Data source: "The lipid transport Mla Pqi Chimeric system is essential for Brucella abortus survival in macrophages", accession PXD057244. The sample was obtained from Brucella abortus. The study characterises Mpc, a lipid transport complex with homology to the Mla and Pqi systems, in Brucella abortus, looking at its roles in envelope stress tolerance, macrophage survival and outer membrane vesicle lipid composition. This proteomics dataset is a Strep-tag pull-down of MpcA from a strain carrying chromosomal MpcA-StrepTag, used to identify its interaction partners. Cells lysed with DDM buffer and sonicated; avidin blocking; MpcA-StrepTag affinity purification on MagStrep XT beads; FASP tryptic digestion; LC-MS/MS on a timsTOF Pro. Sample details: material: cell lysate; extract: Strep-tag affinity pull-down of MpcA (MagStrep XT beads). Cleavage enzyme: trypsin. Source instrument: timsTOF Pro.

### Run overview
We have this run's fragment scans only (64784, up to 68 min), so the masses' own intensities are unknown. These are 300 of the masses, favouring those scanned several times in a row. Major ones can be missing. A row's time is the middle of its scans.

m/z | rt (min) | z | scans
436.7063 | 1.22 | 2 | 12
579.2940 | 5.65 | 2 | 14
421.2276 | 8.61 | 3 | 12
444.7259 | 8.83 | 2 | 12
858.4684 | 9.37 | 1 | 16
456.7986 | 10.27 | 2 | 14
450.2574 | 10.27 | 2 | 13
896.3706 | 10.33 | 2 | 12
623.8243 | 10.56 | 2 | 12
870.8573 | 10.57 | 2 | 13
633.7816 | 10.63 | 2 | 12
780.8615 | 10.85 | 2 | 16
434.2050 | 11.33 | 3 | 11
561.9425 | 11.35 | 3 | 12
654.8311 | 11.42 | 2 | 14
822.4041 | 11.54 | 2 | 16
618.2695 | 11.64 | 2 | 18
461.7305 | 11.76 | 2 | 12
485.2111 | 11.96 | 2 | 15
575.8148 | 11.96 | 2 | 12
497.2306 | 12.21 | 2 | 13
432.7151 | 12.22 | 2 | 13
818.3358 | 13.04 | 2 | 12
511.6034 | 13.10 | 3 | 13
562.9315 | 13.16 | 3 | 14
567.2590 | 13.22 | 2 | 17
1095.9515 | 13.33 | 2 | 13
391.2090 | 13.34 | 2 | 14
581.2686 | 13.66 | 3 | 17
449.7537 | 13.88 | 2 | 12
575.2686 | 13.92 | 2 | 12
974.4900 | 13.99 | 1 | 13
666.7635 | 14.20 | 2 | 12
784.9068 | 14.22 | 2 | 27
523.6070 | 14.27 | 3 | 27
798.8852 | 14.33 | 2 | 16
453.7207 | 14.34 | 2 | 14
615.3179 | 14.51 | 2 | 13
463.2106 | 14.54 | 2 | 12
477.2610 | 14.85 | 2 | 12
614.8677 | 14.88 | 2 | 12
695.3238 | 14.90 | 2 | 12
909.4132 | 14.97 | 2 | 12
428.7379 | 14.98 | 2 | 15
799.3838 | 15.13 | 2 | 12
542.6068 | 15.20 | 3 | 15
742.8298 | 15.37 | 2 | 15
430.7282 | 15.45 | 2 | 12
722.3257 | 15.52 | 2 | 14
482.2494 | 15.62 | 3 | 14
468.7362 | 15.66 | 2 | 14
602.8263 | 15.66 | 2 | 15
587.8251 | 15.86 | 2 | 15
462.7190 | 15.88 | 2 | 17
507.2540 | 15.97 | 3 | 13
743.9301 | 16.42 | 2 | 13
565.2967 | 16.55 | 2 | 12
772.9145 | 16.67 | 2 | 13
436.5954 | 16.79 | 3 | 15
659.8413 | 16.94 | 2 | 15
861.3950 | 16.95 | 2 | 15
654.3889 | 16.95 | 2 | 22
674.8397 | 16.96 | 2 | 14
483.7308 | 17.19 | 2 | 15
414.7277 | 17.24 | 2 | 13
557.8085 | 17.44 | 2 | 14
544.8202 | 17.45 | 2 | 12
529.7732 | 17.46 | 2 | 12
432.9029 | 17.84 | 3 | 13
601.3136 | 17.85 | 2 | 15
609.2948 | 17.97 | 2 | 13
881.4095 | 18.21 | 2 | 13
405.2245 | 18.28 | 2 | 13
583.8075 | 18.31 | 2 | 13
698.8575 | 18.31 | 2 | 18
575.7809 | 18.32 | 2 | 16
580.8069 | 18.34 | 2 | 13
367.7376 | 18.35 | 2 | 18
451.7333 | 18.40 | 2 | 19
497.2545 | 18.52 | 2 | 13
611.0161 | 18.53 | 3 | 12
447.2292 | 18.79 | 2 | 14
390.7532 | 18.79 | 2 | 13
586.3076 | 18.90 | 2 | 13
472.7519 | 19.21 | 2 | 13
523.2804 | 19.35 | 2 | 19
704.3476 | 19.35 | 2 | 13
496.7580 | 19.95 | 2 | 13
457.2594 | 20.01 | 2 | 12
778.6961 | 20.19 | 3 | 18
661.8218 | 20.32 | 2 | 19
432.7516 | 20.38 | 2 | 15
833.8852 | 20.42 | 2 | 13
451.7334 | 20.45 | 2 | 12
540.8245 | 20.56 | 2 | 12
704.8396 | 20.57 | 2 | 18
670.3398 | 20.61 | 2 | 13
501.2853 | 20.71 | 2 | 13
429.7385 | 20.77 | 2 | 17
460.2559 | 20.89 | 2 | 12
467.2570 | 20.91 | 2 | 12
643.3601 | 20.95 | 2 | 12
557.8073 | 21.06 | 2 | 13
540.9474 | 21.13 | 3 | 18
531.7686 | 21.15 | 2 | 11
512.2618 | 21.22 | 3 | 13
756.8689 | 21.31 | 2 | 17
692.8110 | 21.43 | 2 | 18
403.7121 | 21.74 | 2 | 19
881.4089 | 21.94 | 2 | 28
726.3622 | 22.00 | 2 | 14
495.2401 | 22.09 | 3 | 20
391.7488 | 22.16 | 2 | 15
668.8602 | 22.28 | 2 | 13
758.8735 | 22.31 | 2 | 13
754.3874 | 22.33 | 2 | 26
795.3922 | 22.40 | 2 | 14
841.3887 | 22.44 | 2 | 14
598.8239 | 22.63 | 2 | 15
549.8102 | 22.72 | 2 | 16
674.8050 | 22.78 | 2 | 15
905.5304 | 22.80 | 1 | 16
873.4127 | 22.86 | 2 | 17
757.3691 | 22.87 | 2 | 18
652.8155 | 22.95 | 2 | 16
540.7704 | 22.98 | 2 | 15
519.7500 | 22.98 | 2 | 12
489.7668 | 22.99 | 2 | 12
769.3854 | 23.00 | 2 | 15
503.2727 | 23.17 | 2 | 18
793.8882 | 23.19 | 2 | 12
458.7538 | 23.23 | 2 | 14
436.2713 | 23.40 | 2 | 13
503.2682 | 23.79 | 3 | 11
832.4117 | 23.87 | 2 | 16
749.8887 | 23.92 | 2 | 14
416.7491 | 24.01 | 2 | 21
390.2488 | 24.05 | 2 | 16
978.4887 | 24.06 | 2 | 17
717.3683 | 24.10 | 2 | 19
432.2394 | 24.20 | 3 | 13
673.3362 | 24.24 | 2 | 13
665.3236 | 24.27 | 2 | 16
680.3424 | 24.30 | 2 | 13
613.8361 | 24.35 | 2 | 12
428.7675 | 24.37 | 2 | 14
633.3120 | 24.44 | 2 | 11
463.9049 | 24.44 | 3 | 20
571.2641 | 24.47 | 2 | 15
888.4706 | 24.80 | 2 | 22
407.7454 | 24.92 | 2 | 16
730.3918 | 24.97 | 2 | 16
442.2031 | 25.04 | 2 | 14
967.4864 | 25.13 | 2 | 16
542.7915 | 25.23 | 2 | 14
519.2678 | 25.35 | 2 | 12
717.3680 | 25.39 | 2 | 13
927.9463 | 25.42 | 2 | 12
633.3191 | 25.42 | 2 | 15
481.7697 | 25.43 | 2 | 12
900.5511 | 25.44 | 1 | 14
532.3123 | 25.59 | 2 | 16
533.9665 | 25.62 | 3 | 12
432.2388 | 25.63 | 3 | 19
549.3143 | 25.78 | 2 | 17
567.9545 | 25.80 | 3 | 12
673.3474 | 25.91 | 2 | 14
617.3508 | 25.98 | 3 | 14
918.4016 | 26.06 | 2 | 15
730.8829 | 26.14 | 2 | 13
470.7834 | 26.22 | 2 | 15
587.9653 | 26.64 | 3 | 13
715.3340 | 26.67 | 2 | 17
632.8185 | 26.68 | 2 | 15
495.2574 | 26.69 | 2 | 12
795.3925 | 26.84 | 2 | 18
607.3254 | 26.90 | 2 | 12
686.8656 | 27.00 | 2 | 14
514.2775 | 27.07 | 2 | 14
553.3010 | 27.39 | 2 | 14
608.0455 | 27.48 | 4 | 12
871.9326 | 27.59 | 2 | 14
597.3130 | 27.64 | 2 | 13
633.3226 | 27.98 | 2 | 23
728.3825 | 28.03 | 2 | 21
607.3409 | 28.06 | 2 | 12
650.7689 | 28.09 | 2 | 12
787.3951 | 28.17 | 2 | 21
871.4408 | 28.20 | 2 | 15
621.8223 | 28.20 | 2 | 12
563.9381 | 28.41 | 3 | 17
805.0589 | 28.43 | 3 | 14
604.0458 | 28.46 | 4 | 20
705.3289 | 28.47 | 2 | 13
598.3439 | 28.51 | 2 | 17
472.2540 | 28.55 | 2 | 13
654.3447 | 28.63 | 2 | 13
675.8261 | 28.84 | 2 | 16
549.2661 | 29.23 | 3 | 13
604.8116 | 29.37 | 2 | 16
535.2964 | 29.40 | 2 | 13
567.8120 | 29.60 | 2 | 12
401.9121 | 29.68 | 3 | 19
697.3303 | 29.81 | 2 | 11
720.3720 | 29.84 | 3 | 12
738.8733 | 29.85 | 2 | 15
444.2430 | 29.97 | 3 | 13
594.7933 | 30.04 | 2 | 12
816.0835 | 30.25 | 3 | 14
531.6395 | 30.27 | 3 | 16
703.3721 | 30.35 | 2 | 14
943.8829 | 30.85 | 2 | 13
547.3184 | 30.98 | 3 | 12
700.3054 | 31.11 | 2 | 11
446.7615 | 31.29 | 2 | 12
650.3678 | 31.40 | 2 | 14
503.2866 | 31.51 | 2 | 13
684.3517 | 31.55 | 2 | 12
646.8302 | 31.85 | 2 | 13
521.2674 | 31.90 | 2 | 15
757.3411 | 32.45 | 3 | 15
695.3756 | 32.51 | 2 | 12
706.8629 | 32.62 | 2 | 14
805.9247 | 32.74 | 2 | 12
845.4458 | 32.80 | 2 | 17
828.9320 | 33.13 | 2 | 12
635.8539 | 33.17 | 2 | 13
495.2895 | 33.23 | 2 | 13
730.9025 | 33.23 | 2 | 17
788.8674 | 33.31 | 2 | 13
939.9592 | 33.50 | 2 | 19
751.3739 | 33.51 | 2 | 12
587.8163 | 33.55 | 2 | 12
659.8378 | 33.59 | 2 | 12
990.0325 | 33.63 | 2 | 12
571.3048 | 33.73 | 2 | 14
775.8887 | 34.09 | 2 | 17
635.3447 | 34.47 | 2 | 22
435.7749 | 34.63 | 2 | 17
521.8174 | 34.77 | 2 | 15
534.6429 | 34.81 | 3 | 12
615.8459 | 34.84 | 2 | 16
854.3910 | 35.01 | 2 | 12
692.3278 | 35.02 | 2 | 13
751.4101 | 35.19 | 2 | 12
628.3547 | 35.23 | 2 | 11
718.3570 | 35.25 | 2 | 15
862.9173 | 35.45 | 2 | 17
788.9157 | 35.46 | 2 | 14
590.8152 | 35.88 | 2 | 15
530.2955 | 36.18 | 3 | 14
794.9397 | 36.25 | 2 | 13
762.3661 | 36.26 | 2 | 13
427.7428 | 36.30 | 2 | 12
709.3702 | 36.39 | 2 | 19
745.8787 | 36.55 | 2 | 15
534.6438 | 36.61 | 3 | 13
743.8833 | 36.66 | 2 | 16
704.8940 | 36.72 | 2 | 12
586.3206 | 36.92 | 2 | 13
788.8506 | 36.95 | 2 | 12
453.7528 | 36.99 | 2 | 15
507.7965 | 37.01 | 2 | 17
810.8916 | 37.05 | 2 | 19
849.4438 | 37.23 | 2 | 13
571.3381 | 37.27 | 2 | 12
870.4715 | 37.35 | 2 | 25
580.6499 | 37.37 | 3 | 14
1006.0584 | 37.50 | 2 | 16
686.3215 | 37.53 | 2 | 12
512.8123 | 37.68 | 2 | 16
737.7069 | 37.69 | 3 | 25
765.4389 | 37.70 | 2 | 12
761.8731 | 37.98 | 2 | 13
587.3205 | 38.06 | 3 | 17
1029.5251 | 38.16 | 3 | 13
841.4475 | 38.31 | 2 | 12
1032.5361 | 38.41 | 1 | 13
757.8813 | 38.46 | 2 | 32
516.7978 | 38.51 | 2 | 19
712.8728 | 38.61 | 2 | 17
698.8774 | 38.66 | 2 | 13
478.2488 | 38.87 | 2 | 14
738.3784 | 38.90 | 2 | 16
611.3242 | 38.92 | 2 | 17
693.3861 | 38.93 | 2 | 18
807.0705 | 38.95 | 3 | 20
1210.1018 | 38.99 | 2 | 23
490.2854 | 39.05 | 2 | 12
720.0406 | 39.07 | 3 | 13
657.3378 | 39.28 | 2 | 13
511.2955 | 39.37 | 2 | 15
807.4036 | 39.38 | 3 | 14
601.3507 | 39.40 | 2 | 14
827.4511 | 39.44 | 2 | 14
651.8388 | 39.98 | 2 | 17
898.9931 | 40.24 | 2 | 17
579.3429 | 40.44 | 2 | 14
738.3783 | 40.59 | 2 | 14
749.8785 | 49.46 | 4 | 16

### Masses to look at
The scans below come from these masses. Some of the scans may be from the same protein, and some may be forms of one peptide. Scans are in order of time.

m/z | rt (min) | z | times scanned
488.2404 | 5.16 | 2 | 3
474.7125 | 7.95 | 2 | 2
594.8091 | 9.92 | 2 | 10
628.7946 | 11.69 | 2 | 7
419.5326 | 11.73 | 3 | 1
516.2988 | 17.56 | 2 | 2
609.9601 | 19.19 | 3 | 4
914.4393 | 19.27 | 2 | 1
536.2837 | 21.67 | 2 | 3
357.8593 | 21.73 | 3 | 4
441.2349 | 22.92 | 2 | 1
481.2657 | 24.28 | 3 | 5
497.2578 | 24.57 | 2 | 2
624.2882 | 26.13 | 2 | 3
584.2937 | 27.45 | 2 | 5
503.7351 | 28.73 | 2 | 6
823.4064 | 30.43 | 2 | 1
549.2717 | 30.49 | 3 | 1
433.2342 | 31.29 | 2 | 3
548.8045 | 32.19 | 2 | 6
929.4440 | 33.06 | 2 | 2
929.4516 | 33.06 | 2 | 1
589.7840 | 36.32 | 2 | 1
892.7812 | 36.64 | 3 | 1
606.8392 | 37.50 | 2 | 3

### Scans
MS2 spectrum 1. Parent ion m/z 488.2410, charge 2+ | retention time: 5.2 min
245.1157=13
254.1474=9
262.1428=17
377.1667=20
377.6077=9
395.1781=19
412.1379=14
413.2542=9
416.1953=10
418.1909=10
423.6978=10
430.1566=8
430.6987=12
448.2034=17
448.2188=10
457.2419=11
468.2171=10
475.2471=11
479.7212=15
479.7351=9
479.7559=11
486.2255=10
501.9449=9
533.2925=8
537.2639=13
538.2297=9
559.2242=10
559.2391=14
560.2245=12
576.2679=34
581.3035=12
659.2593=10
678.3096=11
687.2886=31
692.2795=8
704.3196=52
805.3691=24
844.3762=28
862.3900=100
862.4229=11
Putative peptide: IGTQQADDK
How sure: 0.99
Protein: PtrB, protease (ptrB, Q57EG6)
Peak annotations:
  245.1157 y2-NH3
  254.1474 b3-H2O
  262.1428 y2
  377.1667 y3
  430.1566 int(QADD)
  448.2034 y4
  559.2391 y5-NH3
  576.2679 y5
  581.3035 b6-H2O
  687.2886 y6-NH3
  704.3196 y6
  805.3691 y7
  844.3762 y8-H2O
  862.3900 y8

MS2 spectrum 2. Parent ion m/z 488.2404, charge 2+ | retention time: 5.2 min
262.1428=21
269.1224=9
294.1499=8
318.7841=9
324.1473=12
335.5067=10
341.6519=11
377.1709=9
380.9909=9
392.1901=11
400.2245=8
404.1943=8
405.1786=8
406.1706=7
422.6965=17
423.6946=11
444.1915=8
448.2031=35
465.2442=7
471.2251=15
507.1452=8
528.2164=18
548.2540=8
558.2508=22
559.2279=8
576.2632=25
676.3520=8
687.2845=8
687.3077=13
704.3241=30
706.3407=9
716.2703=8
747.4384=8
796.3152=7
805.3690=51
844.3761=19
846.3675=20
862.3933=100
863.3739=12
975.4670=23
The same precursor as scan 1 and at about the same time. The peaks in common include scan 1's y2, y3, y4, y5, y6, y7 and y8.
Putative peptide: IGTQQADDK
How sure: 0.99
Protein: PtrB, protease (ptrB, Q57EG6)
Peak annotations:
  262.1428 y2
  377.1709 y3
  400.2245 b4
  422.6965 y8-H2O++
  448.2031 y4
  558.2508 y5-H2O
  559.2279 y5-NH3
  576.2632 y5
  687.2845 y6-NH3
  704.3241 y6
  805.3690 y7
  844.3761 y8-H2O
  862.3933 y8

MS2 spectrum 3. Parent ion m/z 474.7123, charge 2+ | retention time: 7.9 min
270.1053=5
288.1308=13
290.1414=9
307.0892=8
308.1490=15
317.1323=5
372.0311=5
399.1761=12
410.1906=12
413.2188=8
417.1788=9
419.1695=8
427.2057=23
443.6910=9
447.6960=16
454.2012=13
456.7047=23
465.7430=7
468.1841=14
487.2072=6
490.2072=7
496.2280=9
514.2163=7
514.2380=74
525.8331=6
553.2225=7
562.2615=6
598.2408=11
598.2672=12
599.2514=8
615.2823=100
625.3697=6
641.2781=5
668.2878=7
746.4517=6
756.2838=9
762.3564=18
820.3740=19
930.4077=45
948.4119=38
Putative peptide: EGFTSHDR
How sure: 0.99
Protein: PtrB, protease (ptrB, Q57EG6)
Peak annotations:
  290.1414 y2
  308.1490 y5++
  410.1906 y7++
  417.1788 b4-H2O
  427.2057 y3
  496.2280 y4-H2O
  514.2380 y4
  598.2672 y5-NH3
  615.2823 y5
  641.2781 b6-H2O
  756.2838 b7-H2O
  762.3564 y6

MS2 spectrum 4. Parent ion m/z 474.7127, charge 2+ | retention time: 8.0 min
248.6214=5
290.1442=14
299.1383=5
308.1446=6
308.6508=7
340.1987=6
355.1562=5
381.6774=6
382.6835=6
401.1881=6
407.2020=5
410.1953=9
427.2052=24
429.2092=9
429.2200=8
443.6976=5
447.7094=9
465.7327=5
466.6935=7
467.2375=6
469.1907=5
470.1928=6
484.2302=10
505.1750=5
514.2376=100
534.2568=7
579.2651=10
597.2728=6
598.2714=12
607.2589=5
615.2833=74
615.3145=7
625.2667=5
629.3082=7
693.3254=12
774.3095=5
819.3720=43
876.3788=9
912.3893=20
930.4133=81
The same precursor as scan 3 and at about the same time. Shared peaks include scan 3's y2, y3, y4, y5, y5++ and y7++.
Putative peptide: EGFTSHDR
How sure: 0.99
Protein: PtrB, protease (ptrB, Q57EG6)
Peak annotations:
  248.6214 y4-H2O++
  290.1442 y2
  299.1383 y5-H2O++
  308.1446 y5++
  381.6774 y6++
  401.1881 y7-H2O++
  410.1953 y7++
  427.2052 y3
  514.2376 y4
  597.2728 y5-H2O
  615.2833 y5
  774.3095 b7
  819.3720 y7

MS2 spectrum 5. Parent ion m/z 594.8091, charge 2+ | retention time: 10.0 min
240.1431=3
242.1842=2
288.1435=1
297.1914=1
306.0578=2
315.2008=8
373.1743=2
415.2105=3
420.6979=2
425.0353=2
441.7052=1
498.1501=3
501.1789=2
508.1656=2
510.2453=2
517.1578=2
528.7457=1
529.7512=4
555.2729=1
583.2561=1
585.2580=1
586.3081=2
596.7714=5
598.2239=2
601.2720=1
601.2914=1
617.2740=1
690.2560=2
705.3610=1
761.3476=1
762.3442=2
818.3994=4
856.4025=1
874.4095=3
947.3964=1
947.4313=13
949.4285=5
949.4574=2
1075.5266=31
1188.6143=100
Putative peptide: IKEDDSSVPAK
How sure: 0.99
Protein: PtrB, protease (ptrB, Q57EG6)
Peak annotations:
  242.1842 b2
  297.1914 y3-H2O
  315.2008 y3
  373.1743 int(KED)
  529.7512 y10-NH3++
  601.2914 b5
  818.3994 y8
  856.4025 b8-H2O
  874.4095 b8
  947.4313 y9
  1075.5266 y10
  1188.6143 precursor

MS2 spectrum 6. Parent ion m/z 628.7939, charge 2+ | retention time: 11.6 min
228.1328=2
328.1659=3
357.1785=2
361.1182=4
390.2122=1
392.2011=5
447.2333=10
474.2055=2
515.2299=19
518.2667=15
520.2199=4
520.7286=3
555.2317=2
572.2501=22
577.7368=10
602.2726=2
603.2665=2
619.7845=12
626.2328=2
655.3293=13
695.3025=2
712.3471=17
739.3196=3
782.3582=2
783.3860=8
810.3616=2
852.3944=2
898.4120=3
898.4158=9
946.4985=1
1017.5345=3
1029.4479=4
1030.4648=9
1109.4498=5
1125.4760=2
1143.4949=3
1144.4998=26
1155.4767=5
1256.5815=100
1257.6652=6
Putative peptide: INMDAGHAGASGR
How sure: 0.99
Protein: PtrB, protease (ptrB, Q57EG6)
Peak annotations:
  228.1328 b2
  328.1659 y7++
  361.1182 int(NMD)
  390.2122 y4
  392.2011 y9++
  447.2333 y5
  474.2055 b4
  515.2299 y11++
  518.2667 y6
  572.2501 y12++
  619.7845 precursor-H2O++
  655.3293 y7
  712.3471 y8
  739.3196 b7
  782.3582 a8
  783.3860 y9
  810.3616 b8
  898.4120 y10
  1029.4479 y11
  1125.4760 y12-H2O
  1143.4949 y12
  1256.5815 precursor

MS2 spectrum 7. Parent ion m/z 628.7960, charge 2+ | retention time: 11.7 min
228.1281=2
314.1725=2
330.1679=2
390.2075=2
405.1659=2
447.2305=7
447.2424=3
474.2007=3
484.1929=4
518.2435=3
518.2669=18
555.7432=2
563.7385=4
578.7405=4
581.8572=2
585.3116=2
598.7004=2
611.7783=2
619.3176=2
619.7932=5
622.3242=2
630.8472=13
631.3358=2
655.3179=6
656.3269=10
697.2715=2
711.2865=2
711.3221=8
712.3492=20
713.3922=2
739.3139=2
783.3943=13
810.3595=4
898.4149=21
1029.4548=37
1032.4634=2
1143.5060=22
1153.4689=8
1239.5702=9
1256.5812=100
The same precursor as scan 6 and at about the same time. The peaks in common include that scan's y5, y6, y7, y8, y9, y10, y11 and y12.
Putative peptide: INMDAGHAGASGR
How sure: 0.99
Protein: PtrB, protease (ptrB, Q57EG6)
Peak annotations:
  390.2075 y4
  447.2305 y5
  474.2007 b4
  518.2669 y6
  563.7385 y12-NH3++
  619.7932 precursor-H2O++
  655.3179 y7
  711.3221 a7
  712.3492 y8
  739.3139 b7
  783.3943 y9
  810.3595 b8
  898.4149 y10
  1029.4548 y11
  1143.5060 y12
  1256.5812 precursor

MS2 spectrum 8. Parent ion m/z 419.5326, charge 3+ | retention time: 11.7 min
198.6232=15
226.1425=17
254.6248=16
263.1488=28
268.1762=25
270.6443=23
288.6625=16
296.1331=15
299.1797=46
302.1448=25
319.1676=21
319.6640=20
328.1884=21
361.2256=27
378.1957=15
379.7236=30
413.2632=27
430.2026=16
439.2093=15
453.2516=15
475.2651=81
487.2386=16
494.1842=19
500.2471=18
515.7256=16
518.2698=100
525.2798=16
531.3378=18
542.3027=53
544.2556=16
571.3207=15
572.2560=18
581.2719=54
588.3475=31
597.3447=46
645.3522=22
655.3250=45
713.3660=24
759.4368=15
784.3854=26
The same neutral mass as scan 6, in a different charge state and at about the same time. The peaks in common include scan 6's y6, y7 and y12++.
Putative peptide: INMDAGHAGASGR
How sure: 0.90
Protein: PtrB, protease (ptrB, Q57EG6)
Peak annotations:
  302.1448 y3-NH3
  319.1676 y3
  430.2026 y5-NH3
  518.2698 y6
  572.2560 y12++
  655.3250 y7

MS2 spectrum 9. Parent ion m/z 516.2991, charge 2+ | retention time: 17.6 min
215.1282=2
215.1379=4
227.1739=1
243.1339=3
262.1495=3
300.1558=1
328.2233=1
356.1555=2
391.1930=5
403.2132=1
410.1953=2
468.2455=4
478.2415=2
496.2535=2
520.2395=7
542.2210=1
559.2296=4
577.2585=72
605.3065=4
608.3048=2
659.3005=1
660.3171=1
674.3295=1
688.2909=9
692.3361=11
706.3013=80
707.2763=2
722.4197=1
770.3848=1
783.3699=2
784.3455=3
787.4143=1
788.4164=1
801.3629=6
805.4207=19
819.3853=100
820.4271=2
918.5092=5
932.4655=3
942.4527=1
Putative peptide: LILSHSAYK
How sure: 0.90
Protein: PtrB, protease (ptrB, Q57EG6)
Peak annotations:
  227.1739 b2
  403.2132 y7++
  468.2455 y4
  605.3065 y5
  674.3295 y6-H2O
  692.3361 y6
  722.4197 b7
  787.4143 y7-H2O
  805.4207 y7
  918.5092 y8
Probable co-eluting peptide: TLLEGEESR (2+), giving b2 215.1379, y2 262.1495, b3 328.2233, y3 391.1930, y4 520.2395, y5 577.2585, y6 706.3013, y7 819.3853, y8 932.4655

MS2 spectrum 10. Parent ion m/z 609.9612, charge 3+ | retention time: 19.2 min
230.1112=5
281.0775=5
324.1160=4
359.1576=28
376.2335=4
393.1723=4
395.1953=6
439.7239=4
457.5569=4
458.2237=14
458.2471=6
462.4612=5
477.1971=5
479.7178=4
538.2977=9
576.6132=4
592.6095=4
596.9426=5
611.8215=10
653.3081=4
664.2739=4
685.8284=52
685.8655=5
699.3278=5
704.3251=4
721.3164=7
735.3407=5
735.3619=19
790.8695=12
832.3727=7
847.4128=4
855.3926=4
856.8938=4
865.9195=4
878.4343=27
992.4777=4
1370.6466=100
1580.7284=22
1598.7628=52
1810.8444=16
Putative peptide: TQEVPSGHNPQDYVTR
How sure: 0.90
Protein: PtrB, protease (ptrB, Q57EG6)
Peak annotations:
  230.1112 b2
  359.1576 b3
  439.7239 y7++
  458.2237 b4
  538.2977 y4
  685.8284 y12++
  699.3278 b7
  704.3251 int(PQDYVT)
  735.3619 y13++
  790.8695 y14-H2O++
  855.3926 y15-NH3++
  878.4343 y7
  992.4777 y8
  1370.6466 y12
  1580.7284 y14-H2O
  1598.7628 y14

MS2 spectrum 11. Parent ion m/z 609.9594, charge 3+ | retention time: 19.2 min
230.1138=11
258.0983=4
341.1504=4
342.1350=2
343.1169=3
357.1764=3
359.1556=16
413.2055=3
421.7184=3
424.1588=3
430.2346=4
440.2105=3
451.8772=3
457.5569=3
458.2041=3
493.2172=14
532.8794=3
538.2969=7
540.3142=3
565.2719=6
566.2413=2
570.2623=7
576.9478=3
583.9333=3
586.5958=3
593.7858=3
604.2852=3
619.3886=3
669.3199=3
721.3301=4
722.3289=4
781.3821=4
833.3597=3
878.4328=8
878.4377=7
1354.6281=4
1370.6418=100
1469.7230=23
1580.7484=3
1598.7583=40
Same precursor as scan 10 and at about the same time. The peaks in common include that scan's b2, b3, y4, y7, y12 and y14.
Putative peptide: TQEVPSGHNPQDYVTR
How sure: 0.99
Protein: PtrB, protease (ptrB, Q57EG6)
Peak annotations:
  230.1138 b2
  341.1504 b3-H2O
  357.1764 int(QEV)
  359.1556 b3
  413.2055 int(EVPS)
  440.2105 b4-H2O
  493.2172 int(PSGHN)
  538.2969 y4
  565.2719 y9++
  593.7858 y10++
  604.2852 precursor-NH3+++
  781.3821 y6
  878.4377 y7
  1370.6418 y12
  1469.7230 y13
  1580.7484 y14-H2O
  1598.7583 y14

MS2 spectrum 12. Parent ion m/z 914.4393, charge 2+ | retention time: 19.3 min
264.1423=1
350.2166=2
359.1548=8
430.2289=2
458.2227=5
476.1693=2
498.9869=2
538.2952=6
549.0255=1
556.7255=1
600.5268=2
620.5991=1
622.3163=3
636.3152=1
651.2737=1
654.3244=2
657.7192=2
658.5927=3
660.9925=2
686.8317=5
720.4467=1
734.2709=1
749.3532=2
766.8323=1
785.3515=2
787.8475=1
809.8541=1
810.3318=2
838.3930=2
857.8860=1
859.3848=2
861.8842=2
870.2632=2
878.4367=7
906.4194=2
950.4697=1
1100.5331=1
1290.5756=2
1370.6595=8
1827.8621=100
The same neutral mass as scan 10, in a different charge state and at about the same time. Shared peaks include scan 10's b3, b4, y4, y7 and y12.
Putative peptide: TQEVPSGHNPQDYVTR
How sure: 0.90
Protein: PtrB, protease (ptrB, Q57EG6)
Peak annotations:
  359.1548 b3
  430.2289 a4
  458.2227 b4
  538.2952 y4
  878.4367 y7
  1290.5756 b12
  1370.6595 y12
  1827.8621 precursor

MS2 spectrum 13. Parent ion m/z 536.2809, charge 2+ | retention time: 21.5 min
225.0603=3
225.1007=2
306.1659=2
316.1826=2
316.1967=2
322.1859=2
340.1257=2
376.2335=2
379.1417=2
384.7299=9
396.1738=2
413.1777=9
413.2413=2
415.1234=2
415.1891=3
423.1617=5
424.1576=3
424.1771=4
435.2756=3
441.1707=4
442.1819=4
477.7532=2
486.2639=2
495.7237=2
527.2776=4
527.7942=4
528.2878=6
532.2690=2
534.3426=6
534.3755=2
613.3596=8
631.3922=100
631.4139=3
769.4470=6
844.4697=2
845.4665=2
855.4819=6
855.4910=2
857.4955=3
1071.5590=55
Putative peptide: TDSHPVLFR
How sure: 0.99
Protein: PtrB, protease (ptrB, Q57EG6)
Peak annotations:
  316.1967 y5++
  322.1859 y2
  340.1257 int(DSH)
  384.7299 y6++
  413.1777 a4
  423.1617 b4-H2O
  435.2756 y3
  441.1707 b4
  527.2776 precursor-H2O++
  534.3426 y4
  631.3922 y5
  855.4819 y7
  1071.5590 precursor

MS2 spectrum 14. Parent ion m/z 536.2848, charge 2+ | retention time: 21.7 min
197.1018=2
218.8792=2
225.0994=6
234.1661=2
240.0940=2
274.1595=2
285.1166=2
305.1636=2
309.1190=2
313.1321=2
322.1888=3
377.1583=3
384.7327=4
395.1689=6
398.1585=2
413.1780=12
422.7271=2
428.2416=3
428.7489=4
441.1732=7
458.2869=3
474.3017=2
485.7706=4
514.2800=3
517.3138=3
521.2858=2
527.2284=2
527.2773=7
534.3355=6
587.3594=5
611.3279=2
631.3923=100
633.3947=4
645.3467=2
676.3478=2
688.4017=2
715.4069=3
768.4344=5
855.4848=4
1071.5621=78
The same precursor as scan 13 and at about the same time. Shared peaks include scan 13's b4, y2, y4, y5, y6++ and y7.
Putative peptide: TDSHPVLFR
How sure: 0.99
Protein: PtrB, protease (ptrB, Q57EG6)
Peak annotations:
  197.1018 int(SH-CO)
  225.0994 int(SH)
  305.1636 y2-NH3
  322.1888 y2
  384.7327 y6++
  413.1780 a4
  428.2416 y7++
  441.1732 b4
  517.3138 y4-NH3
  527.2773 precursor-H2O++
  534.3355 y4
  631.3923 y5
  855.4848 y7
  1071.5621 precursor

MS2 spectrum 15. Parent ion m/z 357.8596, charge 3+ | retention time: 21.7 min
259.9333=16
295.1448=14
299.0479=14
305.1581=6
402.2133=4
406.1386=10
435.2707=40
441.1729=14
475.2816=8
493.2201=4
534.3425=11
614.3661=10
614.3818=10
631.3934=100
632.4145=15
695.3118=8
The same neutral mass as scan 14, in a different charge state and at about the same time. Shared peaks include that scan's b4, y4 and y5.
Putative peptide: TDSHPVLFR
How sure: 0.90
Protein: PtrB, protease (ptrB, Q57EG6)
Peak annotations:
  305.1581 y2-NH3
  435.2707 y3
  441.1729 b4
  534.3425 y4
  614.3661 y5-NH3
  631.3934 y5

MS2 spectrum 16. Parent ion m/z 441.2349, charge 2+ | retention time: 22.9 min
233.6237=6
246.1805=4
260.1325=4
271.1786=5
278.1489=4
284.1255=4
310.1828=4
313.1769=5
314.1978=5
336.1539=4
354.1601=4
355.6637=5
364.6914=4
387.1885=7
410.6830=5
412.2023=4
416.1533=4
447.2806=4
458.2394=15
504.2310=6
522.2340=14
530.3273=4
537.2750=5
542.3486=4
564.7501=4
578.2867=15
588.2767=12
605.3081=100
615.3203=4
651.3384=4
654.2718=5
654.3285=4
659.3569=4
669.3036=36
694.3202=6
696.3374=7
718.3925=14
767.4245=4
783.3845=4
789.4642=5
Putative peptide: VLFAEM[Oxidation]R
How sure: 0.90
Protein: PtrB, protease (ptrB, Q57EG6)
Peak annotations:
  458.2394 y4-CH4SO
  504.2310 y4-H2O
  522.2340 y4
  605.3081 y5-CH4SO
  669.3036 y5
  718.3925 y6-CH4SO

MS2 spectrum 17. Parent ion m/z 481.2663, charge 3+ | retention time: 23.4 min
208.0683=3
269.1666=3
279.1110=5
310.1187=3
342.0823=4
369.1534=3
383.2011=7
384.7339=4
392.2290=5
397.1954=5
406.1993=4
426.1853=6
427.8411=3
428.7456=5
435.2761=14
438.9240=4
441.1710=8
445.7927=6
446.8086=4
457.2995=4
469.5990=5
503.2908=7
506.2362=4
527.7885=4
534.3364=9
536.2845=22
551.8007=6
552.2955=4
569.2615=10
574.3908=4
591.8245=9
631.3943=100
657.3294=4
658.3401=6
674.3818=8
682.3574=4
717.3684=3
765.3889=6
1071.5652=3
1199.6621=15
Against scan 15, this peptide measures about 370.22 Da heavier. Recurring here: that scan's y3, y4 and y5.
Putative peptide: ELKTDSHPVLFR
How sure: 0.99
Protein: PtrB, protease (ptrB, Q57EG6)
Peak annotations:
  384.7339 y6++
  397.1954 b7-H2O++
  406.1993 b7++
  435.2761 y3
  534.3364 y4
  536.2845 y9++
  551.8007 b10-H2O++
  552.2955 b10-NH3++
  591.8245 y10-NH3++
  631.3943 y5
  1071.5652 y9
  1199.6621 y10

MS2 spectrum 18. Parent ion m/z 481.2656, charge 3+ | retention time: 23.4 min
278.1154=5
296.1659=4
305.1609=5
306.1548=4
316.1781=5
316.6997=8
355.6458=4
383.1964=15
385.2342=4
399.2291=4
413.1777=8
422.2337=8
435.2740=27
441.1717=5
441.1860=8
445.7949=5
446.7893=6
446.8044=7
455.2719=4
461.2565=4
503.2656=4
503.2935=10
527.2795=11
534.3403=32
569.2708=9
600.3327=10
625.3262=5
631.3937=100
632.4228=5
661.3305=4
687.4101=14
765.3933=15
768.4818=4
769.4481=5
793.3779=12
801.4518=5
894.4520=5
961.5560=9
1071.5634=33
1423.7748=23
Same precursor as scan 17 and at about the same time. The peaks in common include scan 17's y3, y4, y5 and y9.
Putative peptide: ELKTDSHPVLFR
How sure: 0.90
Protein: PtrB, protease (ptrB, Q57EG6)
Peak annotations:
  305.1609 y2-NH3
  435.2740 y3
  441.1717 int(TDSH)
  527.2795 y9-H2O++
  534.3403 y4
  600.3327 y10++
  631.3937 y5
  793.3779 b7-H2O
  1071.5634 y9

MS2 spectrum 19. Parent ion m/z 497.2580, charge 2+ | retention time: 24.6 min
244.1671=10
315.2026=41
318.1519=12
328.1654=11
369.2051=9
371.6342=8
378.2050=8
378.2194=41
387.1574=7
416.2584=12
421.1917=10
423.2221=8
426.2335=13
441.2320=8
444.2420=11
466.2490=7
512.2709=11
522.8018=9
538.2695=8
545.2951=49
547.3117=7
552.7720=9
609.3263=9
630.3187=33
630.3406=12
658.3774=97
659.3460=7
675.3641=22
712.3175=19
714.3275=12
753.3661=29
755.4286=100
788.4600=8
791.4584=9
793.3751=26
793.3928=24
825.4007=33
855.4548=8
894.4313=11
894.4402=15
Putative peptide: VTYWEPAK
How sure: 0.99
Protein: PtrB, protease (ptrB, Q57EG6)
Peak annotations:
  315.2026 y3
  426.2335 y4-H2O
  444.2420 y4
  630.3187 y5
  793.3928 y6
  894.4313 y7

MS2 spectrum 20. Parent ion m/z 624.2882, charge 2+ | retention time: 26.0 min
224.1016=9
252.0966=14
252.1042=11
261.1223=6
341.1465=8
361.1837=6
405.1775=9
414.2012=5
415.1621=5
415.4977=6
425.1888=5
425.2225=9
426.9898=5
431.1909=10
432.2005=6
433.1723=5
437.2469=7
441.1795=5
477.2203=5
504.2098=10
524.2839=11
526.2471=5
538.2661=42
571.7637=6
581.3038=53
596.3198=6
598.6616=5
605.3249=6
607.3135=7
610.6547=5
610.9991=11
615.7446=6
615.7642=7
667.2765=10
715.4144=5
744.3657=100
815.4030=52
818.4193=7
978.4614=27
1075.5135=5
Putative peptide: DGPYAYGVSYR
How sure: 0.99
Protein: PtrB, protease (ptrB, Q57EG6)
Peak annotations:
  252.0966 b3-H2O
  261.1223 int(PY)
  405.1775 a4
  415.1621 b4-H2O
  425.2225 y3
  433.1723 b4
  504.2098 b5
  524.2839 y4
  538.2661 y9++
  581.3038 y5
  615.7642 precursor-NH3++
  667.2765 b6
  744.3657 y6
  815.4030 y7
  978.4614 y8
  1075.5135 y9

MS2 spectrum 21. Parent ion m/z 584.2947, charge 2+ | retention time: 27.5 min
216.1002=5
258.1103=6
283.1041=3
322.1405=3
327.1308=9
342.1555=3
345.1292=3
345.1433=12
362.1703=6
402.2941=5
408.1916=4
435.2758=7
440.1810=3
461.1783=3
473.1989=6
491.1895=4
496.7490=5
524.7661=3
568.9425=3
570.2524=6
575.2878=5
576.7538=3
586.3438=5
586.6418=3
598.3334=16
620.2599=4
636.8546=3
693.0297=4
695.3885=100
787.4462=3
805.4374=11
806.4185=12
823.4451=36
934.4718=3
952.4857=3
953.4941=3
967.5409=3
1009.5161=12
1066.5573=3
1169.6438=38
Putative peptide: TGGEQPYFIR
How sure: 0.99
Protein: PtrB, protease (ptrB, Q57EG6)
Peak annotations:
  216.1002 b3
  258.1103 int(EQ)
  327.1308 b4-H2O
  345.1433 b4
  408.1916 int(PYF)
  435.2758 y3
  473.1989 b5
  496.7490 y8-NH3++
  524.7661 y9-H2O++
  570.2524 b6
  575.2878 precursor-H2O++
  598.3334 y4
  695.3885 y5
  806.4185 y6-NH3
  823.4451 y6
  934.4718 y7-H2O
  952.4857 y7
  953.4941 y7 13C
  1009.5161 y8

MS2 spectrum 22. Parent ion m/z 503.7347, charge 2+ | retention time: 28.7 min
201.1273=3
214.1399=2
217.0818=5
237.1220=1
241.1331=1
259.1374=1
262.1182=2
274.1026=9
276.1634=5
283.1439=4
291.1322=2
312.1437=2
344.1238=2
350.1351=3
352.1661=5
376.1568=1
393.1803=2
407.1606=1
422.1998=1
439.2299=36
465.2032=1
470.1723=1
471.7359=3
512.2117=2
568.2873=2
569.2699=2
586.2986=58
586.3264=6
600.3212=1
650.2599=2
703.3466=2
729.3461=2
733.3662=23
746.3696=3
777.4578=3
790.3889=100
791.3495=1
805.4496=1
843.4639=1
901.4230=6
Putative peptide: SEGFFYTR
How sure: 0.99
Protein: PtrB, protease (ptrB, Q57EG6)
Peak annotations:
  217.0818 b2
  259.1374 y2-NH3
  274.1026 b3
  276.1634 y2
  352.1661 int(GFF)
  422.1998 y3-NH3
  439.2299 y3
  568.2873 y4-H2O
  569.2699 y4-NH3
  586.2986 y4
  733.3662 y5
  790.3889 y6
  901.4230 y7-H2O

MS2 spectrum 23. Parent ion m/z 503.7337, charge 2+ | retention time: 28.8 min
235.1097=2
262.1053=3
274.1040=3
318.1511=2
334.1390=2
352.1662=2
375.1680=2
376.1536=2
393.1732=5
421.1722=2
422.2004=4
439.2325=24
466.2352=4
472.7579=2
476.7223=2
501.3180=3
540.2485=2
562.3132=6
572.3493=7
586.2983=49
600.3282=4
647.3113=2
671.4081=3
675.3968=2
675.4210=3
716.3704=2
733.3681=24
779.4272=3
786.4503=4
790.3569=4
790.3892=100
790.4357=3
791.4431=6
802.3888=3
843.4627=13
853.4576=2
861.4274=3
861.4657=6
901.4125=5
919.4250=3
Same precursor as scan 22 and at about the same time. Shared peaks include scan 22's b3, y3, y4, y5 and y6.
Putative peptide: SEGFFYTR
How sure: 0.99
Protein: PtrB, protease (ptrB, Q57EG6)
Peak annotations:
  274.1040 b3
  334.1390 int(EGF)
  352.1662 int(GFF)
  421.1722 b4
  422.2004 y3-NH3
  439.2325 y3
  586.2983 y4
  733.3681 y5
  790.3892 y6
  919.4250 y7

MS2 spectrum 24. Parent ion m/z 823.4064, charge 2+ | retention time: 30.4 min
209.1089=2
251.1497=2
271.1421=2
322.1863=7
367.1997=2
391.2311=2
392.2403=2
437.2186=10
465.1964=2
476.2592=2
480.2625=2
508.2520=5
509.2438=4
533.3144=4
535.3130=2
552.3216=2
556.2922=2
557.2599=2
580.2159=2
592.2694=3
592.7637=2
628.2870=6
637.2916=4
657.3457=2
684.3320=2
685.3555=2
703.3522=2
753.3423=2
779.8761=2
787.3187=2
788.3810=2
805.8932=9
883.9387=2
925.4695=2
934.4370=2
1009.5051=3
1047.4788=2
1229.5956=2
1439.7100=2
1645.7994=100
Putative peptide: AHLDAENAYQAALMK
How sure: 0.99
Protein: PtrB, protease (ptrB, Q57EG6)
Peak annotations:
  322.1863 b3
  391.2311 y3
  437.2186 b4
  508.2520 b5
  533.3144 y5
  557.2599 b10++
  592.7637 b11++
  628.2870 b12++
  637.2916 b6
  1009.5051 y9
  1645.7994 precursor

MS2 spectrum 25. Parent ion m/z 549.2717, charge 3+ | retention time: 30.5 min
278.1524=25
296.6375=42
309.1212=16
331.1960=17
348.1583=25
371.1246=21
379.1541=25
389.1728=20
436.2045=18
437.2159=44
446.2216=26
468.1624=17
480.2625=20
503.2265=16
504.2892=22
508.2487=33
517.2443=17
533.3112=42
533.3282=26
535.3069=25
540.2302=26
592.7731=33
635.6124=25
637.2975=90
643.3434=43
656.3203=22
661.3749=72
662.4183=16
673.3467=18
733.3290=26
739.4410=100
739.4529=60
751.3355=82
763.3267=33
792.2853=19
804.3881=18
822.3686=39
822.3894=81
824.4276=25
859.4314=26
The same neutral mass as scan 24, at another charge and at about the same time. The peaks in common include that scan's b4, b5, b6, b11++ and y5.
Putative peptide: AHLDAENAYQAALMK
How sure: 0.99
Protein: PtrB, protease (ptrB, Q57EG6)
Peak annotations:
  278.1524 y2
  437.2159 b4
  508.2487 b5
  533.3112 y5
  592.7731 b11++
  637.2975 b6
  661.3749 y6
  733.3290 b7-H2O
  751.3355 b7
  822.3686 b8
  824.4276 y7

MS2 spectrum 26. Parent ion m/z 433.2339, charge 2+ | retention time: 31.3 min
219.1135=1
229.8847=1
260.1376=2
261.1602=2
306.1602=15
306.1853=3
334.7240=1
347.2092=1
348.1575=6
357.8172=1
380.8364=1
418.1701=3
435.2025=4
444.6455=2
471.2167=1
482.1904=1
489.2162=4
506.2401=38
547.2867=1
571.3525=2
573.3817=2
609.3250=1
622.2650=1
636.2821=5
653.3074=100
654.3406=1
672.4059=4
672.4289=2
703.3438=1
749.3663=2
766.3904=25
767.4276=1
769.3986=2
Putative peptide: VLFAEMR
How sure: 0.99
Protein: PtrB, protease (ptrB, Q57EG6)
Peak annotations:
  219.1135 int(FA)
  261.1602 int(LF)
  306.1602 y2
  348.1575 int(FAE)
  435.2025 y3
  489.2162 y4-NH3
  506.2401 y4
  636.2821 y5-NH3
  653.3074 y5
  749.3663 y6-NH3
  766.3904 y6

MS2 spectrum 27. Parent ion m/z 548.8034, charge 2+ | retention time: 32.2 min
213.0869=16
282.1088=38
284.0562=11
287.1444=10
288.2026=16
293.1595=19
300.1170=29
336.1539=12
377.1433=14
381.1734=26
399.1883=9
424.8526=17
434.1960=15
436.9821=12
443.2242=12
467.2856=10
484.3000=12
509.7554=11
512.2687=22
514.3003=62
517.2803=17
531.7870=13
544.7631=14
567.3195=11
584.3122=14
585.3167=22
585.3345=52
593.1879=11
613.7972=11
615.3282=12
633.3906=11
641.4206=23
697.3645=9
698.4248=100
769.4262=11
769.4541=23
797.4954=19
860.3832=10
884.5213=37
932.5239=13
Putative peptide: DPSVLAPEIR
How sure: 0.99
Protein: PtrB, protease (ptrB, Q57EG6)
Peak annotations:
  213.0869 b2
  282.1088 b3-H2O
  288.2026 y2
  300.1170 b3
  381.1734 b4-H2O
  399.1883 b4
  512.2687 b5
  514.3003 y4
  567.3195 y5-H2O
  585.3345 y5
  698.4248 y6
  797.4954 y7
  884.5213 y8

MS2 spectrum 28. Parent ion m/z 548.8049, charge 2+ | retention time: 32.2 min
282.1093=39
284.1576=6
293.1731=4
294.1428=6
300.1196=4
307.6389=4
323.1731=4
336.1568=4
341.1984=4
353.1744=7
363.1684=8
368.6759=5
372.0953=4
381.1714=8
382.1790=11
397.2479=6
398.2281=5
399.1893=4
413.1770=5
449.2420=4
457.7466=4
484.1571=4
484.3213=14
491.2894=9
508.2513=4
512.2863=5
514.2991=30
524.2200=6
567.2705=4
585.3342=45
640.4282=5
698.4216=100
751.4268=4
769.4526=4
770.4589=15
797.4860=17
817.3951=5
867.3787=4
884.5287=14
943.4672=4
The same precursor as scan 27 and at about the same time. Shared peaks include scan 27's b3, b4, y4, y5, y6, y7 and y8.
Putative peptide: DPSVLAPEIR
How sure: 0.99
Protein: PtrB, protease (ptrB, Q57EG6)
Peak annotations:
  282.1093 b3-H2O
  293.1731 y5++
  300.1196 b3
  341.1984 y6-NH3++
  381.1714 b4-H2O
  397.2479 int(PSVL)
  399.1893 b4
  491.2894 y9++
  514.2991 y4
  585.3342 y5
  698.4216 y6
  797.4860 y7
  884.5287 y8

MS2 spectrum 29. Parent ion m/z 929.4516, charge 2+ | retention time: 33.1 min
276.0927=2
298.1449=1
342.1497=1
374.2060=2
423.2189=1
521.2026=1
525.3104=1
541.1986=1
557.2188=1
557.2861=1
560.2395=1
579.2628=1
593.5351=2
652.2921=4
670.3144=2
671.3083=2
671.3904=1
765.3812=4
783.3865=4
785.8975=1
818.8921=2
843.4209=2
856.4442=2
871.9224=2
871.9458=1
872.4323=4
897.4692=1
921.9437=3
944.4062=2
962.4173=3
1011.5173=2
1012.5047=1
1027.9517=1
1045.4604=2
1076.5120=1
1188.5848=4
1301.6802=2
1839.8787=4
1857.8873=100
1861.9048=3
Putative peptide: DGGPETILLDGDREGEGK
How sure: 0.90
Protein: PtrB, protease (ptrB, Q57EG6)
Peak annotations:
  557.2188 b6
  652.2921 b7-H2O
  670.3144 b7
  765.3812 b8-H2O
  783.3865 b8
  843.4209 y16++
  871.9224 y17++
  944.4062 y9-H2O
  962.4173 y9
  1188.5848 y11
  1301.6802 y12
  1857.8873 precursor

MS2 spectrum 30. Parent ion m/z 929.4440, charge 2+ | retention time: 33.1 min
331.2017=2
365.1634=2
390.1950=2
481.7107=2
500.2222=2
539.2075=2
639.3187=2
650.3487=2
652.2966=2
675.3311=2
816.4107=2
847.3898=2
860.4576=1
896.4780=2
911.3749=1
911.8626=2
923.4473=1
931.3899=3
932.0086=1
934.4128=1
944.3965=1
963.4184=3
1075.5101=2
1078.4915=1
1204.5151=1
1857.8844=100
Putative peptide: DGGPETILLDGDREGEGK
How sure: 0.90
Protein: PtrB, protease (ptrB, Q57EG6)
Peak annotations:
  390.1950 y4
  481.7107 y9++
  539.2075 b6-H2O
  652.2966 b7-H2O
  675.3311 y6
  847.3898 y8
  896.4780 b9
  944.3965 y9-H2O
  1075.5101 y10
  1857.8844 precursor

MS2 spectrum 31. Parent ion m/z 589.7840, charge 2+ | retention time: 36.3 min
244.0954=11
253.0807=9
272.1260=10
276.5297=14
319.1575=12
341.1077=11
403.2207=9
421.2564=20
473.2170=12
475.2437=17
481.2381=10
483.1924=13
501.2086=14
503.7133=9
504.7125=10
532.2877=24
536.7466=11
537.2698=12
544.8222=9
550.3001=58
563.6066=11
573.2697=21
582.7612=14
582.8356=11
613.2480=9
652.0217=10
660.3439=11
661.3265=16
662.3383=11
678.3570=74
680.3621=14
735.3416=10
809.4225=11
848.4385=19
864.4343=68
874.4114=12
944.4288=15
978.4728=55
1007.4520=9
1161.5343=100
Putative peptide: AENWQEVFR
How sure: 0.99
Protein: PtrB, protease (ptrB, Q57EG6)
Peak annotations:
  421.2564 y3
  473.2170 a4
  483.1924 b4-H2O
  501.2086 b4
  532.2877 y4-H2O
  550.3001 y4
  660.3439 y5-H2O
  661.3265 y5-NH3
  678.3570 y5
  864.4343 y6
  978.4728 y7

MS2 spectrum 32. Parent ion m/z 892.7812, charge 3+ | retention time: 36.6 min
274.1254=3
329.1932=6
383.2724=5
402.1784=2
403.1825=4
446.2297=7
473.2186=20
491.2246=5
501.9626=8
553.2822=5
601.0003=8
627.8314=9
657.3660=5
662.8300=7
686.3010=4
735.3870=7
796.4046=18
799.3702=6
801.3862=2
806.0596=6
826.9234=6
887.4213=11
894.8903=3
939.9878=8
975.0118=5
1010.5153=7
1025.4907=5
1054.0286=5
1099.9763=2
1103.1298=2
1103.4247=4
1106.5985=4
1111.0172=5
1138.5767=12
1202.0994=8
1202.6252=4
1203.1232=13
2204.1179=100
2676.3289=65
Putative peptide: IC[Carbamidomethyl]QAPASAPQPENWQEIVAEKPGR
How sure: 0.90
Protein: PtrB, protease (ptrB, Q57EG6)
Peak annotations:
  274.1254 b2
  329.1932 y3
  402.1784 b3
  473.2186 b4
  657.3660 y6
  799.3702 b8
  826.9234 y14++
  975.0118 y17++
  1054.0286 y19++
  1202.0994 y22++
  2204.1179 y20
  2676.3289 precursor

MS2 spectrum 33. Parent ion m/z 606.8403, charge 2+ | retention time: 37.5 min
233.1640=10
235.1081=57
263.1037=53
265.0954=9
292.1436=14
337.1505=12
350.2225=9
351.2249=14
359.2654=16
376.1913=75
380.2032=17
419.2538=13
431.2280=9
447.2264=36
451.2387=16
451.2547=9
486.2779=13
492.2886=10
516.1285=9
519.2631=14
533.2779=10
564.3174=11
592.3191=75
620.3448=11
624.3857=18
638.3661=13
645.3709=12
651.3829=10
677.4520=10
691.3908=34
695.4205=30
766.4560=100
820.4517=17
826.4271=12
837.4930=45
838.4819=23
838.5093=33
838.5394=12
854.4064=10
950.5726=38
Putative peptide: DFIAAAQHLVK
How sure: 0.99
Protein: PtrB, protease (ptrB, Q57EG6)
Peak annotations:
  235.1081 a2
  263.1037 b2
  359.2654 y3
  376.1913 b3
  419.2538 y8++
  447.2264 b4
  624.3857 y5
  695.4205 y6
  766.4560 y7
  820.4517 y8-NH3
  826.4271 a8
  837.4930 y8
  854.4064 b8
  950.5726 y9

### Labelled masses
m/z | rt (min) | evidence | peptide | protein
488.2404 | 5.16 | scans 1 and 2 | IGTQQADDK | ptrB
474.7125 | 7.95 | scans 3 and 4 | EGFTSHDR | ptrB
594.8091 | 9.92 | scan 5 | IKEDDSSVPAK | ptrB
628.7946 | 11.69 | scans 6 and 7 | INMDAGHAGASGR | ptrB
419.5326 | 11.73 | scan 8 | INMDAGHAGASGR | ptrB
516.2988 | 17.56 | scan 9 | LILSHSAYK | ptrB
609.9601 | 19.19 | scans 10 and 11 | TQEVPSGHNPQDYVTR | ptrB
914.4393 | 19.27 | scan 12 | TQEVPSGHNPQDYVTR | ptrB
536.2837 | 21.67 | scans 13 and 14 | TDSHPVLFR | ptrB
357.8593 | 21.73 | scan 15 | TDSHPVLFR | ptrB
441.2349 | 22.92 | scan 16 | VLFAEM[Oxidation]R | ptrB
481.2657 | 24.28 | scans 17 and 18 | ELKTDSHPVLFR | ptrB
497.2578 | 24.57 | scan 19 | VTYWEPAK | ptrB
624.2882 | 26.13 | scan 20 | DGPYAYGVSYR | ptrB
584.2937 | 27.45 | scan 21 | TGGEQPYFIR | ptrB
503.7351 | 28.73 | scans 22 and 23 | SEGFFYTR | ptrB
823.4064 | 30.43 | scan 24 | AHLDAENAYQAALMK | ptrB
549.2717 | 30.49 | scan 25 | AHLDAENAYQAALMK | ptrB
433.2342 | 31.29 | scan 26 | VLFAEMR | ptrB
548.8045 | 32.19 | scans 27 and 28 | DPSVLAPEIR | ptrB
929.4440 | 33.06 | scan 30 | DGGPETILLDGDREGEGK | ptrB
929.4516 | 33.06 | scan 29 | DGGPETILLDGDREGEGK | ptrB
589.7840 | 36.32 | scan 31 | AENWQEVFR | ptrB
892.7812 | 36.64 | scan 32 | IC[Carbamidomethyl]QAPASAPQPENWQEIVAEKPGR | ptrB
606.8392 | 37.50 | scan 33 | DFIAAAQHLVK | ptrB

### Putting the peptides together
- Scans 1, 2, 3, 4, 5, 6, 7, 8, 9, 10, 11, 12, 13, 14, 15, 16, 17, 18, 19, 20, 21, 22, 23, 24, 25, 26, 27, 28, 29, 30, 31, 32 and 33: 19 peptides of PtrB, protease (ptrB, Q57EG6). These scans cover residues 36-69, 77-83, 86-117, 121-138, 197-204, 219-227, 309-341, 419-434, 524-542, 638-645 and 652-676 of its 702 residues.